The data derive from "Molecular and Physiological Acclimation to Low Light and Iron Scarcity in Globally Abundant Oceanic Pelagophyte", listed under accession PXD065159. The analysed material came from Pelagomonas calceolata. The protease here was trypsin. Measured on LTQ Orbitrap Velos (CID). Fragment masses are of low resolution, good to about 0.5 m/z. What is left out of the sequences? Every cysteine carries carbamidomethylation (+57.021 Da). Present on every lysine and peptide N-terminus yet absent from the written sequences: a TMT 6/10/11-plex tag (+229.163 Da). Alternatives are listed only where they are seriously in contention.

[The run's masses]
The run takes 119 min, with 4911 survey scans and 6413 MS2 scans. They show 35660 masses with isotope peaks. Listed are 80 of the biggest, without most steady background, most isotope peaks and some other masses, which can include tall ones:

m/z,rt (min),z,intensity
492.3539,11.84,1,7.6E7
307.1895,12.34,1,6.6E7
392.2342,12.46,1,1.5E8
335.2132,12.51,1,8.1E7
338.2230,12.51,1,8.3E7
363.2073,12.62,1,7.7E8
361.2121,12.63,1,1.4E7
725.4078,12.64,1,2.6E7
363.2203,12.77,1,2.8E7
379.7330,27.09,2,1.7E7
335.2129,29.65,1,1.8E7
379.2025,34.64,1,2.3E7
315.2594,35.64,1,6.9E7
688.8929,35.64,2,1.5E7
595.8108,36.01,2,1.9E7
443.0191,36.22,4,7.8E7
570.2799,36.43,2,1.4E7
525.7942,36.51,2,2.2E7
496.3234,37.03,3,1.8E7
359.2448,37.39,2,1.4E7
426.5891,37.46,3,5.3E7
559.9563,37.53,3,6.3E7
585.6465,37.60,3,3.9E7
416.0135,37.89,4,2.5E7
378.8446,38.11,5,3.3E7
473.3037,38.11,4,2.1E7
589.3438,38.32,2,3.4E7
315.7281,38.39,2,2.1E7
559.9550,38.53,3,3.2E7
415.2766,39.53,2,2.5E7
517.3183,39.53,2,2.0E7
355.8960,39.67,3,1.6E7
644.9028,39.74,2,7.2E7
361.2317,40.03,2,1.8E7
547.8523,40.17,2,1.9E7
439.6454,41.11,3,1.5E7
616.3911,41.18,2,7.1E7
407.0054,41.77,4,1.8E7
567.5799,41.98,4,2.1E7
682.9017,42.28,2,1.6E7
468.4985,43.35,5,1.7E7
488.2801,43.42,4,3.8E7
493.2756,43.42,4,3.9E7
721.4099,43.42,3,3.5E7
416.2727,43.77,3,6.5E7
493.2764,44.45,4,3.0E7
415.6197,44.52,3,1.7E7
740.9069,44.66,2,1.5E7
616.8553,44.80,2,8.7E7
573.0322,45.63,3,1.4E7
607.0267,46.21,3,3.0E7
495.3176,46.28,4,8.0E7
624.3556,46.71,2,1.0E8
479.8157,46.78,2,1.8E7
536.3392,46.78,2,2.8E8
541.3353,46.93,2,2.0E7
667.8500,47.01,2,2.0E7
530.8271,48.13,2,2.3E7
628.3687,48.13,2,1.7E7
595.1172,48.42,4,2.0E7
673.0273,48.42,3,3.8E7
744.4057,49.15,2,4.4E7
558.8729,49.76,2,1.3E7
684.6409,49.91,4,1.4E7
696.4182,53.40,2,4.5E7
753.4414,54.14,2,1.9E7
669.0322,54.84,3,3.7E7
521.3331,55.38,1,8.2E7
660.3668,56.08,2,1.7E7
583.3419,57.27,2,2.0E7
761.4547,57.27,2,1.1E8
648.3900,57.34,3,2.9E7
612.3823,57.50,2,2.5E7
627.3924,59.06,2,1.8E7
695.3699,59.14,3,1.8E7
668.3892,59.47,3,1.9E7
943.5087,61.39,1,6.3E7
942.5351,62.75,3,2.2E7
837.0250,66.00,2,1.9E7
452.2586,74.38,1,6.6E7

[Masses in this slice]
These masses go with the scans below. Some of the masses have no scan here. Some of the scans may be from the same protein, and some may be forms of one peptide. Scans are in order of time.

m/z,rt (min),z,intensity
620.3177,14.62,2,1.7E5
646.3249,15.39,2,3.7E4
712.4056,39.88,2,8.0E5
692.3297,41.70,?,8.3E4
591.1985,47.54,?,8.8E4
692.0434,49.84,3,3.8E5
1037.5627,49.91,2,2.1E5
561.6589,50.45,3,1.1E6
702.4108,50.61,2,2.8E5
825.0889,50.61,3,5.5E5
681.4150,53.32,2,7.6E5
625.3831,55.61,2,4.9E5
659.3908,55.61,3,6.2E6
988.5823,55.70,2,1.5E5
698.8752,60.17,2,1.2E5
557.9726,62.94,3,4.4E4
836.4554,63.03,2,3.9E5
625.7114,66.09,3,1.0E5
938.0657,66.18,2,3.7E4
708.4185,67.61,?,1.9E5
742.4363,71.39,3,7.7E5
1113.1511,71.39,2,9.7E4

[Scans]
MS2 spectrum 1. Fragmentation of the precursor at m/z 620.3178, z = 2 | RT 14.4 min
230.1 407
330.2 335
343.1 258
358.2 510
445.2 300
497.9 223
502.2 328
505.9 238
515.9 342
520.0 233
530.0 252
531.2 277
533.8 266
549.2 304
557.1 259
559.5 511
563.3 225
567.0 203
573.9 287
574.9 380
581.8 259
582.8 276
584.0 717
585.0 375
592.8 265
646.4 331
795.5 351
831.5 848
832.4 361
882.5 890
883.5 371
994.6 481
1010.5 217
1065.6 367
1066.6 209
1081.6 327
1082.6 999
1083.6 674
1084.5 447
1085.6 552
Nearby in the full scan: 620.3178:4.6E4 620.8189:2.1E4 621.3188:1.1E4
ID: QSGGSGQYAR
Match confidence: secure
Also possible: -
Interpreted peaks: y9 (882.5) | b7 (831.5) | b4 (559.5) | b1 (358.2) | b8 (994.6) | y9 M+1 (883.5) | b9 (1065.6) | b7 M+1 (832.4) | y8 (795.5) | a1 (330.2) | b5 (646.4) | b3 (502.2) | b2 (445.2) | a4 (531.2) | b9 M+1 (1066.6)

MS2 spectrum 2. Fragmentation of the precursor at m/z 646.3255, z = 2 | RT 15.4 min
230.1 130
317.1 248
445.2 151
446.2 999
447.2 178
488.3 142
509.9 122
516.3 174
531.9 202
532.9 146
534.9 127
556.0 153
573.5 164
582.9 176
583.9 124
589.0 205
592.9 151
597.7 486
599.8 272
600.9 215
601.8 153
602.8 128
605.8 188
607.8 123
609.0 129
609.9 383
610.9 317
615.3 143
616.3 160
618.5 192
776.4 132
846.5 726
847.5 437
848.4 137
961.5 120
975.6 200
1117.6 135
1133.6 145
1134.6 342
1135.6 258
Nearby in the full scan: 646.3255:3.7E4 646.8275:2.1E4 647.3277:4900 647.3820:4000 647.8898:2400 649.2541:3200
ID: TNAGTGDEAAR
Match confidence: secure
Also possible: -
Interpreted peaks: y4 (446.2) | b7 (846.5) | y9 (847.5) | y3 (317.1) | b8 (975.6) | y6 (618.5) | y4 M+1 (447.2) | b3 (516.3) | b4 (573.5) | b2 (445.2) | a3 (488.3) | y9 M+1 (848.4) | b10 (1117.6) | y8 (776.4) | y10 (961.5)

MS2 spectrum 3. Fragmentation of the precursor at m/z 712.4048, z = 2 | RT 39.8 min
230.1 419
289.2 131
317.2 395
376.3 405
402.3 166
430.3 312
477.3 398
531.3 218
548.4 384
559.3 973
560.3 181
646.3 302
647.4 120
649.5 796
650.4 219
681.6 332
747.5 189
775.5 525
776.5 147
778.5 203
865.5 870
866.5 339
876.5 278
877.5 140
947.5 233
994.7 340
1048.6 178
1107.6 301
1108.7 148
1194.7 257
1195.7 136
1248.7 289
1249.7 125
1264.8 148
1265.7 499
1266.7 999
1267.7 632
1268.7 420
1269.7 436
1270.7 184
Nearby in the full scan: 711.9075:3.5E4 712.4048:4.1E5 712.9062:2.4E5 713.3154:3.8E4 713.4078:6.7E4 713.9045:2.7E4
ID: SLESETATK
Match confidence: secure
Also possible: -
Interpreted peaks: b3 (559.3) | y6 (865.5) | y4 (649.5) | b5 (775.5) | y1 (376.3) | y2 (477.3) | b1 (317.2) | y3 (548.4) | y7 (994.7) | y6 M+1 (866.5) | b2 (430.3) | b4 (646.3) | y8 (1107.6) | b6 (876.5) | b7 (947.5) | y4 M+1 (650.4) | a3 or y3-NH3 (531.3) | y5 (778.5) | a5 (747.5) | b3 M+1 (560.3) | b8 (1048.6) | a2 (402.3) | y8 M+1 (1108.7) | b5 M+1 (776.5) | b6 M+1 (877.5) | a1 (289.2) | b4 M+1 (647.4)

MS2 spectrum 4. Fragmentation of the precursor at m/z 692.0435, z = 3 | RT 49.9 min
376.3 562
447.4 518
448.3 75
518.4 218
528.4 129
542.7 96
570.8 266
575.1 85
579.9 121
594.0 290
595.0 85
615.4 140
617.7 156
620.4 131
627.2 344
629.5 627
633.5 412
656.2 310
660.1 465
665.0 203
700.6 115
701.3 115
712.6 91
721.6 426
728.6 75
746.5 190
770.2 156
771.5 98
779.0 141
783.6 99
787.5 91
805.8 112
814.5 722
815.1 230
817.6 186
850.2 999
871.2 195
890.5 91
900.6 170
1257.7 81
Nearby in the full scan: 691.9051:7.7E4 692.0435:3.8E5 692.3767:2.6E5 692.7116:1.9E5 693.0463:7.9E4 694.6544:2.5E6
ID: NALGADEGGSGVALDAAK
Match confidence: secure
Also possible: -
Interpreted peaks: b17^2 (850.2) | b16^2 (814.5) | b12^2 (629.5) | y1 (376.3) | y2 (447.4) | b14^2 (721.6) | y4 (633.5) | b11-H2O^2 (570.8) | y3 (518.4) | b13^2 (665.0) | y5 (746.5) | y6 (817.6) | b7 (900.6) | b15^2 (779.0) | y4-H2O (615.4) | b12-H2O^2 (620.4) | b3 (528.4) | b11^2 (579.9) | b6 (771.5) | b14-H2O^2 (712.6) | b12 (1257.7) | y2 M+1 (448.3) | y5-H2O (728.6)

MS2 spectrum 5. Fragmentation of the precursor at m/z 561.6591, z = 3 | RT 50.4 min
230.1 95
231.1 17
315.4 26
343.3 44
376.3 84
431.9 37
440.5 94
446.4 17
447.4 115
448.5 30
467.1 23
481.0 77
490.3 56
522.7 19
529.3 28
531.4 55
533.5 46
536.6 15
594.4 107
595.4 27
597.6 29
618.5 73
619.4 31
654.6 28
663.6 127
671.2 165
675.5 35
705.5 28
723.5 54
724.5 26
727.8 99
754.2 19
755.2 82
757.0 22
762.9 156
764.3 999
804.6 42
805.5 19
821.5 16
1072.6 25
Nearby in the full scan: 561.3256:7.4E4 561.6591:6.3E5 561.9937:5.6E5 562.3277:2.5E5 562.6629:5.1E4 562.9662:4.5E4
ID: IFQGEREFAK
Match confidence: secure
Also possible: -
Interpreted peaks: y9^2 (671.2) | y2 (447.4) | y3 (594.4) | y5^2 (440.5) | y1 (376.3) | b6^2 (481.0) | b3 (618.5) | b2 (490.3) | y4 (723.5) | y7^2 (533.5) | b1 (343.3) | b5 (804.6) | b4 (675.5) | b3 M+1 (619.4) | y2 M+1 (448.5) | y8^2 (597.6) | b9^2 (654.6) | y4-H2O (705.5) | y3 M+1 (595.4) | y4 M+1 (724.5) | a1 (315.4) | b7-NH3 (1072.6) | b5 M+1 (805.5)

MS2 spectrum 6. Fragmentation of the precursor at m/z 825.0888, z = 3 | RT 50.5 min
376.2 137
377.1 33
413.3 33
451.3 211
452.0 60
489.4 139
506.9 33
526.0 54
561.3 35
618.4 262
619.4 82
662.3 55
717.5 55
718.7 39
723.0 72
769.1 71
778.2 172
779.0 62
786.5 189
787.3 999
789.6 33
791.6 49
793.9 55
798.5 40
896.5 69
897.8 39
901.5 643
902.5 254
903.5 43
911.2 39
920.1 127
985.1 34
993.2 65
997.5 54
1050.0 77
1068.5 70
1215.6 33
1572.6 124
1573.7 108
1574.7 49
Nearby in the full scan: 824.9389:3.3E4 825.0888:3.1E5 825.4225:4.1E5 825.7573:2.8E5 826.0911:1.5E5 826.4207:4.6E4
ID: TTETFSTAM[Oxidation]DNQPSVEIK
Match confidence: secure
Also possible: -
Interpreted peaks: b12^2 (787.3) | y6 (901.5) | y3 (618.4) | y6 M+1 (902.5) | y6^2 (451.3) | y5-H2O (786.5) | b12-H2O^2 or b12-NH3^2 (778.2) | y2 (489.4) | y1 (376.2) | b12 (1572.6) | b12 M+1 (1573.7) | y3 M+1 (619.4) | b11^2 (723.0) | b8 (1068.5) | b6 (896.5) | b16^2 (993.2) | y4 (717.5) | b4 (662.3) | b7 (997.5) | b5-H2O (791.6) | b3 (561.3) | y12^2 (789.6) | b9 (1215.6) | y1 M+1 (377.1)

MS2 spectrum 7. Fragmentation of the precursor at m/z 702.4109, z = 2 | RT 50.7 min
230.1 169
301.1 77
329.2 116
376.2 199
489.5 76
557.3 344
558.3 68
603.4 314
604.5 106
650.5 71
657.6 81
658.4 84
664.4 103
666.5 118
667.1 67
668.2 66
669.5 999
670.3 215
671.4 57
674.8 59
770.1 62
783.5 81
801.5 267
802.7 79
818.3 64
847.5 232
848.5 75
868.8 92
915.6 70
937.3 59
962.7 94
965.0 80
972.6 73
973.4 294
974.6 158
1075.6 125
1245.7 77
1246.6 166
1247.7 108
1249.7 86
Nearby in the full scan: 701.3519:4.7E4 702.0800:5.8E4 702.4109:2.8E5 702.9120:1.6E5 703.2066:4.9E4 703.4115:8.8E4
ID: VLDEDNLK
Match confidence: secure
Also possible: -
Interpreted peaks: b3 (557.3) | y3 (603.4) | b5 (801.5) | y5 (847.5) | y1 (376.2) | y7 (1075.6) | b1 (329.2) | y3 M+1 (604.5) | y6 (962.7) | a4 (658.4) | b5-H2O (783.5) | a1 (301.1) | y2 (489.5) | y5 M+1 (848.5) | b6 (915.6) | b3 M+1 (558.3)

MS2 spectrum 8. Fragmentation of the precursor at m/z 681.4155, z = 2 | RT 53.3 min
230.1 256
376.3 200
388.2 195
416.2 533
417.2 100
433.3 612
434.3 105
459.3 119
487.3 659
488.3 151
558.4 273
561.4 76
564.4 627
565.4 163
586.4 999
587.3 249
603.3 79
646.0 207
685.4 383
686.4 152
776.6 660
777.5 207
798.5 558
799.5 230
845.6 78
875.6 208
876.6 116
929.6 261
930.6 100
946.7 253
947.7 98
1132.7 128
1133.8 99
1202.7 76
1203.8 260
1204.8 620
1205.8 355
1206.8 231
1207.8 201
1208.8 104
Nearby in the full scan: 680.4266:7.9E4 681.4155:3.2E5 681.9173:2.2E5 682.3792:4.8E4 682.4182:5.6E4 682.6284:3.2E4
ID: GEAVVLMGK
Match confidence: secure
Also possible: -
Interpreted peaks: b4 (586.4) | y5 (776.6) | b3 (487.3) | y3 (564.4) | y2 (433.3) | b6 (798.5) | b2 (416.2) | b5 (685.4) | a4 (558.4) | b7 (929.6) | y7 (946.7) | b4 M+1 (587.3) | b6 M+1 (799.5) | y6 (875.6) | y5 M+1 (777.5) | y1 (376.3) | a2 (388.2) | y3 M+1 (565.4) | b5 M+1 (686.4) | b3 M+1 (488.3) | a3 (459.3) | y6 M+1 (876.6) | y2 M+1 (434.3) | b2 M+1 (417.2) | b7 M+1 (930.6) | y7 M+1 (947.7)

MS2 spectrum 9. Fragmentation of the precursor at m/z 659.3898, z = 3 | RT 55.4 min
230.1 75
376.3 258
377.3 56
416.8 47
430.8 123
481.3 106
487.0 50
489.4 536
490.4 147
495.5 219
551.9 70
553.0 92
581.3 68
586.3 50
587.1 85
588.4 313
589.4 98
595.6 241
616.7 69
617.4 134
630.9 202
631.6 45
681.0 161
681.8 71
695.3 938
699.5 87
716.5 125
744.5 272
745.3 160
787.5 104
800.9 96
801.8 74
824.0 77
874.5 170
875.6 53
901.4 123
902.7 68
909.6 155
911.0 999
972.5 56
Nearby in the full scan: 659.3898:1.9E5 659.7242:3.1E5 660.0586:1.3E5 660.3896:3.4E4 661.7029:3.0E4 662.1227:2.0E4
ID: TFRPEEISAQVLK
Match confidence: secure
Also possible: -
Interpreted peaks: b10^2 (695.3) | y2 (489.4) | y3 (588.4) | b11^2 (744.5) | y1 (376.3) | b8^2 (595.6) | b6^2 (495.5) | b9^2 (630.9) | y6 (874.5) | y2 M+1 (490.4) | b3-NH3 (617.4) | y4 (716.5) | b5^2 (430.8) | y5 (787.5) | y3 M+1 (589.4) | b12^2 (800.9) | y4-NH3 (699.5) | y12^2 (824.0) | b7^2 (551.9) | b6-NH3 (972.5) | y1 M+1 (377.3) | y6 M+1 (875.6) | b8-H2O^2 (586.3)

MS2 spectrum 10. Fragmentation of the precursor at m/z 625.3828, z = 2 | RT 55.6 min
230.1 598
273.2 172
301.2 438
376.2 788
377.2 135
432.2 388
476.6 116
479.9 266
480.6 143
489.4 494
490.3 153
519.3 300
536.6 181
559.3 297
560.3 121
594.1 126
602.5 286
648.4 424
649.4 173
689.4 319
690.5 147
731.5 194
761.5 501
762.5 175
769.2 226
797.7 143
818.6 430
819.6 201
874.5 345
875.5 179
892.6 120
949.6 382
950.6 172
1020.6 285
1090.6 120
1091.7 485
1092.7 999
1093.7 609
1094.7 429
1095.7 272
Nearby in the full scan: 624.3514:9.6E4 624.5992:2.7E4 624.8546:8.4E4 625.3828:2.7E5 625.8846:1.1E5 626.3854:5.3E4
ID: AMSELLK
Match confidence: secure
Also possible: -
Interpreted peaks: y1 (376.2) | b5 (761.5) | y2 (489.4) | b1 (301.2) | y5 (818.6) | b4 (648.4) | b2 (432.2) | y6 (949.6) | b6 (874.5) | b3 (519.3) | y3 (602.5) | y5 M+1 (819.6) | y4 (731.5) | b6 M+1 (875.5) | b5 M+1 (762.5) | b4 M+1 (649.4) | y6 M+1 (950.6) | a1 (273.2) | y2 M+1 (490.3) | y1 M+1 (377.2)

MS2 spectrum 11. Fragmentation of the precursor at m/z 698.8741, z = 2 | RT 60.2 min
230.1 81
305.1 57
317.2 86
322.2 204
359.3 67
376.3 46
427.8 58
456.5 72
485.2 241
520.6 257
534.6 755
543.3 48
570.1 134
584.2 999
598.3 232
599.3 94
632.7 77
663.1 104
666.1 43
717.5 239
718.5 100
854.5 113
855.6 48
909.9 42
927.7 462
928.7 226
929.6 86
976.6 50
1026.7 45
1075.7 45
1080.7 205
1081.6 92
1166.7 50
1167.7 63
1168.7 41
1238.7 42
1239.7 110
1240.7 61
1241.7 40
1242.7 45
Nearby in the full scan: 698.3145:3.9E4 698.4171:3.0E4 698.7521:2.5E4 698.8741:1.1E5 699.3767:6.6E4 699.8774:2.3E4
ID: SPESAFGAVFR
Match confidence: uncertain
Also possible: -
Interpreted peaks: y10 (1080.7) | y2 (322.2) | y8 (854.5) | y10 M+1 (1081.6) | b1 (317.2) | y8^2 (427.8) | y2-NH3 (305.1) | b8 (976.6) | y8 M+1 (855.6) | b3 (543.3) | b9 (1075.7)

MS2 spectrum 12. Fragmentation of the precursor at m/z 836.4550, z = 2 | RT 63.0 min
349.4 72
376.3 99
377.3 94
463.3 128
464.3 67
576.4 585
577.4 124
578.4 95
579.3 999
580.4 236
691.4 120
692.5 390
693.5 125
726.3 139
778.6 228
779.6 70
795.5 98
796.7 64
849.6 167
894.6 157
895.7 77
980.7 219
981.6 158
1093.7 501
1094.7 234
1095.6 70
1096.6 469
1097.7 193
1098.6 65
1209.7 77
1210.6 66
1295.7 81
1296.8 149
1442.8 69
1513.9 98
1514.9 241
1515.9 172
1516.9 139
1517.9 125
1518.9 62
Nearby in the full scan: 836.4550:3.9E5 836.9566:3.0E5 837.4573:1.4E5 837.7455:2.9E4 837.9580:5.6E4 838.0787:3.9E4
ID: FSDLMASDLSK
Match confidence: secure
Also possible: -
Interpreted peaks: b3 (579.3) | y3 (576.4) | y8 (1093.7) | b8 (1096.6) | b4 (692.5) | b3 M+1 (580.4) | y8 M+1 (1094.7) | y5 (778.6) | y7 (980.7) | b8 M+1 (1097.7) | y6 (849.6) | b6 (894.6) | b10 (1296.8) | y2 (463.3) | b4 M+1 (693.5) | y3 M+1 (577.4) | y4 (691.4) | y1 (376.3) | a5 (795.5) | y10 (1295.7) | b6 M+1 (895.7) | b9 (1209.7) | a1 (349.4) | y5 M+1 (779.6) | b2 (464.3) | b9 M+1 (1210.6)

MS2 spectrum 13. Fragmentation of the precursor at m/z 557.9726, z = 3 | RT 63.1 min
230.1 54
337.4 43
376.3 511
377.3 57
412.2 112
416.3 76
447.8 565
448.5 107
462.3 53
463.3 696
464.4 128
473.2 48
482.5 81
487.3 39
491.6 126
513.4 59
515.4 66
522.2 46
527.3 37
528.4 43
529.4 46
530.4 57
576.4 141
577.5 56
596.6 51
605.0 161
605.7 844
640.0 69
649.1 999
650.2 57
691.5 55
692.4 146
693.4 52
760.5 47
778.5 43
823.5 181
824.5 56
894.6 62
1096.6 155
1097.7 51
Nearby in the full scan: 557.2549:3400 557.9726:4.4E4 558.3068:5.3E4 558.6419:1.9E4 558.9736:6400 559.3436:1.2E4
The same neutral mass as scan 12, at another charge and at about the same time. Shared peaks include scan 12's b4, b6, b8, y1, y2, y3, y4 and y5.
ID: FSDLMASDLSK
Match confidence: secure
Also possible: -
Interpreted peaks: b10^2 (649.1) | b9^2 (605.7) | y2 (463.3) | b6^2 (447.8) | y1 (376.3) | b5 (823.5) | y9^2 (605.0) | b8 (1096.6) | b4 (692.4) | y3 (576.4) | b7^2 (491.6) | b5^2 (412.2) | b7-H2O^2 or y7-NH3^2 (482.5) | y6-H2O^2 (416.3) | b6 (894.6) | y3 M+1 (577.5) | b5 M+1 (824.5) | y4 (691.5) | b4 M+1 (693.4) | b8 M+1 (1097.7) | y5-H2O (760.5) | y5 (778.5)

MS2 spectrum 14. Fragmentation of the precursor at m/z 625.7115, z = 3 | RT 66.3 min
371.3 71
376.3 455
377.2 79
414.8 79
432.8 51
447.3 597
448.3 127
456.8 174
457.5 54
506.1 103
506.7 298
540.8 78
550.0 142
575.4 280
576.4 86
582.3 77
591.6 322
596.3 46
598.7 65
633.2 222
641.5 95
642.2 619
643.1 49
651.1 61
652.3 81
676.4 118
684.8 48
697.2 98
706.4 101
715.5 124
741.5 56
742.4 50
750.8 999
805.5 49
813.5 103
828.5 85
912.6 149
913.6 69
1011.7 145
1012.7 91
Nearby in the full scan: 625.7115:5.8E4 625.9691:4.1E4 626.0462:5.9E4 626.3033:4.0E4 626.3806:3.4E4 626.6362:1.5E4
ID: LVLEEVVSTTQAK
Match confidence: secure
Also possible: -
Interpreted peaks: b12^2 (750.8) | b10-H2O^2 (642.2) | y2 (447.3) | y1 (376.3) | b9-H2O^2 (591.6) | b7^2 (506.7) | y3 (575.4) | b6^2 (456.8) | b6 (912.6) | b7 (1011.7) | b8^2 (550.0) | y2 M+1 (448.3) | y4 (676.4) | b5 (813.5) | b7 M+1 (1012.7) | y3 M+1 (576.4) | y1 M+1 (377.2) | b8-H2O^2 (540.8) | b6 M+1 (913.6) | b10^2 (651.1) | b12-H2O^2 (741.5) | y6^2 (432.8) | y9^2 (596.3)

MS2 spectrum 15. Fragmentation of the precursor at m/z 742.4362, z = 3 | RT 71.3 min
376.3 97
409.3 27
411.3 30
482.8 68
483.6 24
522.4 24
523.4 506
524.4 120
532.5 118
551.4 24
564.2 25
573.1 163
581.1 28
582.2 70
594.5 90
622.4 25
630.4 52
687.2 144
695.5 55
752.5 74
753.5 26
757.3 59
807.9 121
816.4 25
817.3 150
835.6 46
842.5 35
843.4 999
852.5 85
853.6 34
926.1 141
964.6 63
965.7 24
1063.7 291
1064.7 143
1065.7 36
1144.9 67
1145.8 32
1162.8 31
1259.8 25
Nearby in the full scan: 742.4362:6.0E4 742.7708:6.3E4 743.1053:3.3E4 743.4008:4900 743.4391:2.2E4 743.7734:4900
ID: TGTLSGAFVPVLTGTAFK
Match confidence: secure
Also possible: -
Interpreted peaks: b16-H2O^2 (843.4) | y2 (523.4) | b9 (1063.7) | y9-H2O^2 (573.1) | b12^2 (687.2) | b9 M+1 (1064.7) | y2 M+1 (524.4) | b9^2 (532.5) | y1 (376.3) | y3 (594.5) | b16^2 (852.5) | y5 (752.5) | y9^2 (582.2) | y9-H2O (1144.9) | b8 (964.6) | y4 (695.5) | b11^2 (630.4) | y6-H2O (835.6) | y9-H2O M+1 (1145.8) | y9 (1162.8) | b10^2 (581.1) | y5 M+1 (753.5) | b11 (1259.8) | b8 M+1 (965.7)

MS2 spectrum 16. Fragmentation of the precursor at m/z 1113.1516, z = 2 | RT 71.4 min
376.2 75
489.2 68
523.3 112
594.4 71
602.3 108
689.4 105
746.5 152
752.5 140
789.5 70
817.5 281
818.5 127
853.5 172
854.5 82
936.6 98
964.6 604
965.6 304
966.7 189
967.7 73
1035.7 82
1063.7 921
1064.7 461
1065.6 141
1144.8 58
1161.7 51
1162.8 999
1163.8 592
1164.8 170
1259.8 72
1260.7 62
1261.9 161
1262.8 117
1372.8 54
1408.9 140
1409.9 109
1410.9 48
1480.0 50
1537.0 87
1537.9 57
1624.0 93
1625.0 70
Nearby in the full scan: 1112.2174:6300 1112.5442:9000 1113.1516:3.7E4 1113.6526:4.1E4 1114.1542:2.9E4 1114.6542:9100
The same neutral mass as scan 15, in a different charge state and at about the same time. Shared peaks include scan 15's b8, b9, b11, y1, y2, y3, y5 and y9.
ID: TGTLSGAFVPVLTGTAFK
Match confidence: secure
Also possible: -
Interpreted peaks: y9 (1162.8) | b9 (1063.7) | b8 (964.6) | y9 M+1 (1163.8) | b9 M+1 (1064.7) | b8 M+1 (965.6) | b7 (817.5) | y7 (966.7) | y6 (853.5) | y10 (1261.9) | b6 (746.5) | y5 (752.5) | y11 (1408.9) | b7 M+1 (818.5) | y10 M+1 (1262.8) | y2 (523.3) | y11 M+1 (1409.9) | b4 (602.3) | b5 (689.4) | a8 (936.6) | y14 (1624.0) | y13 (1537.0) | y6 M+1 (854.5) | a9 (1035.7) | y1 (376.2) | y7 M+1 (967.7) | b11 (1259.8) | y3 (594.4) | y14 M+1 (1625.0) | a7 (789.5) | b3 (489.2) | b11 M+1 (1260.7) | y9-H2O (1144.8) | y13 M+1 (1537.9) | b12 (1372.8) | y12 (1480.0)

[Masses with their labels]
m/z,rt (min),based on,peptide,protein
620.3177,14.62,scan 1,QSGGSGQYAR,"Elongation factor G, mitochondrial (A0A7S4E6M3)"
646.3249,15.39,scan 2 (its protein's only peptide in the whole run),TNAGTGDEAAR,Thiol oxidase (A0A8J2WWV5) (rests on one peptide)
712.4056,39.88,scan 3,SLESETATK,Prolyl endopeptidase (A0A8J2SJ35)
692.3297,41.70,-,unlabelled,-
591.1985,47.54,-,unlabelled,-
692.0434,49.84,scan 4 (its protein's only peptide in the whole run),NALGADEGGSGVALDAAK,Flagellar associated protein (A0A7S4A4J5) (rests on one peptide)
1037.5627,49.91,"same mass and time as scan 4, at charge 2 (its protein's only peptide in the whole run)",NALGADEGGSGVALDAAK,Flagellar associated protein (A0A7S4A4J5) (rests on one peptide)
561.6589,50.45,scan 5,IFQGEREFAK,Heat shock protein 70 (A0A7S4A1B9)
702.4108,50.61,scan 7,VLDEDNLK,Prolyl endopeptidase (A0A8J2SJ35)
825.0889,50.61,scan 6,TTETFSTAM[Oxidation]DNQPSVEIK,Heat shock protein 70 (A0A7S4A1B9)
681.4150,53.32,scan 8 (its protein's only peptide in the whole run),GEAVVLMGK,Large ribosomal subunit protein uL10-like insertion domain-containing protein (A0A7S4ECC4) (rests on one peptide)
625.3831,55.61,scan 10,AMSELLK,MI domain-containing protein (A0A7S4E3U3)
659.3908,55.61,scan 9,TFRPEEISAQVLK,Heat shock protein 70 (A0A7S4A1B9)
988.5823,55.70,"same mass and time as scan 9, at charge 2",TFRPEEISAQVLK,Heat shock protein 70 (A0A7S4A1B9)
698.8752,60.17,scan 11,SPESAFGAVFR (uncertain),"Uncharacterized protein (A0A7S4ECI9), if the peptide is right"
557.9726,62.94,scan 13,FSDLMASDLSK,Prolyl endopeptidase (A0A8J2SJ35)
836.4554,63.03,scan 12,FSDLMASDLSK,Prolyl endopeptidase (A0A8J2SJ35)
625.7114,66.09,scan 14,LVLEEVVSTTQAK,MI domain-containing protein (A0A7S4E3U3)
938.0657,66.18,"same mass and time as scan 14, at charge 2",LVLEEVVSTTQAK,MI domain-containing protein (A0A7S4E3U3)
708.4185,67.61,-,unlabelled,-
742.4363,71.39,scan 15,TGTLSGAFVPVLTGTAFK,"Elongation factor G, mitochondrial (A0A7S4E6M3)"
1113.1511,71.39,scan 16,TGTLSGAFVPVLTGTAFK,"Elongation factor G, mitochondrial (A0A7S4E6M3)"

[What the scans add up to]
- Scans 1, 15 and 16: 2 peptides of Elongation factor G, mitochondrial (PCAL00307_LOCUS8119, A0A7S4E6M3). These scans cover residues 298-315 and 550-559 of its 749 residues.
- Scans 3, 7, 12 and 13: 3 peptides of Prolyl endopeptidase (PECAL_4P10840, A0A8J2SJ35). These scans cover residues 22-29, 322-332 and 344-352 of its 728 residues.
- Scans 5, 6 and 9: 3 peptides of Heat shock protein 70 (PCAL00307_LOCUS15665, A0A7S4A1B9). These scans cover residues 33-45 and 338-365 of its 518 residues.
- Scans 10 and 14: 2 peptides of MI domain-containing protein (PCAL00307_LOCUS2733, A0A7S4E3U3). These scans cover residues 337-343 and 345-357 of its 396 residues.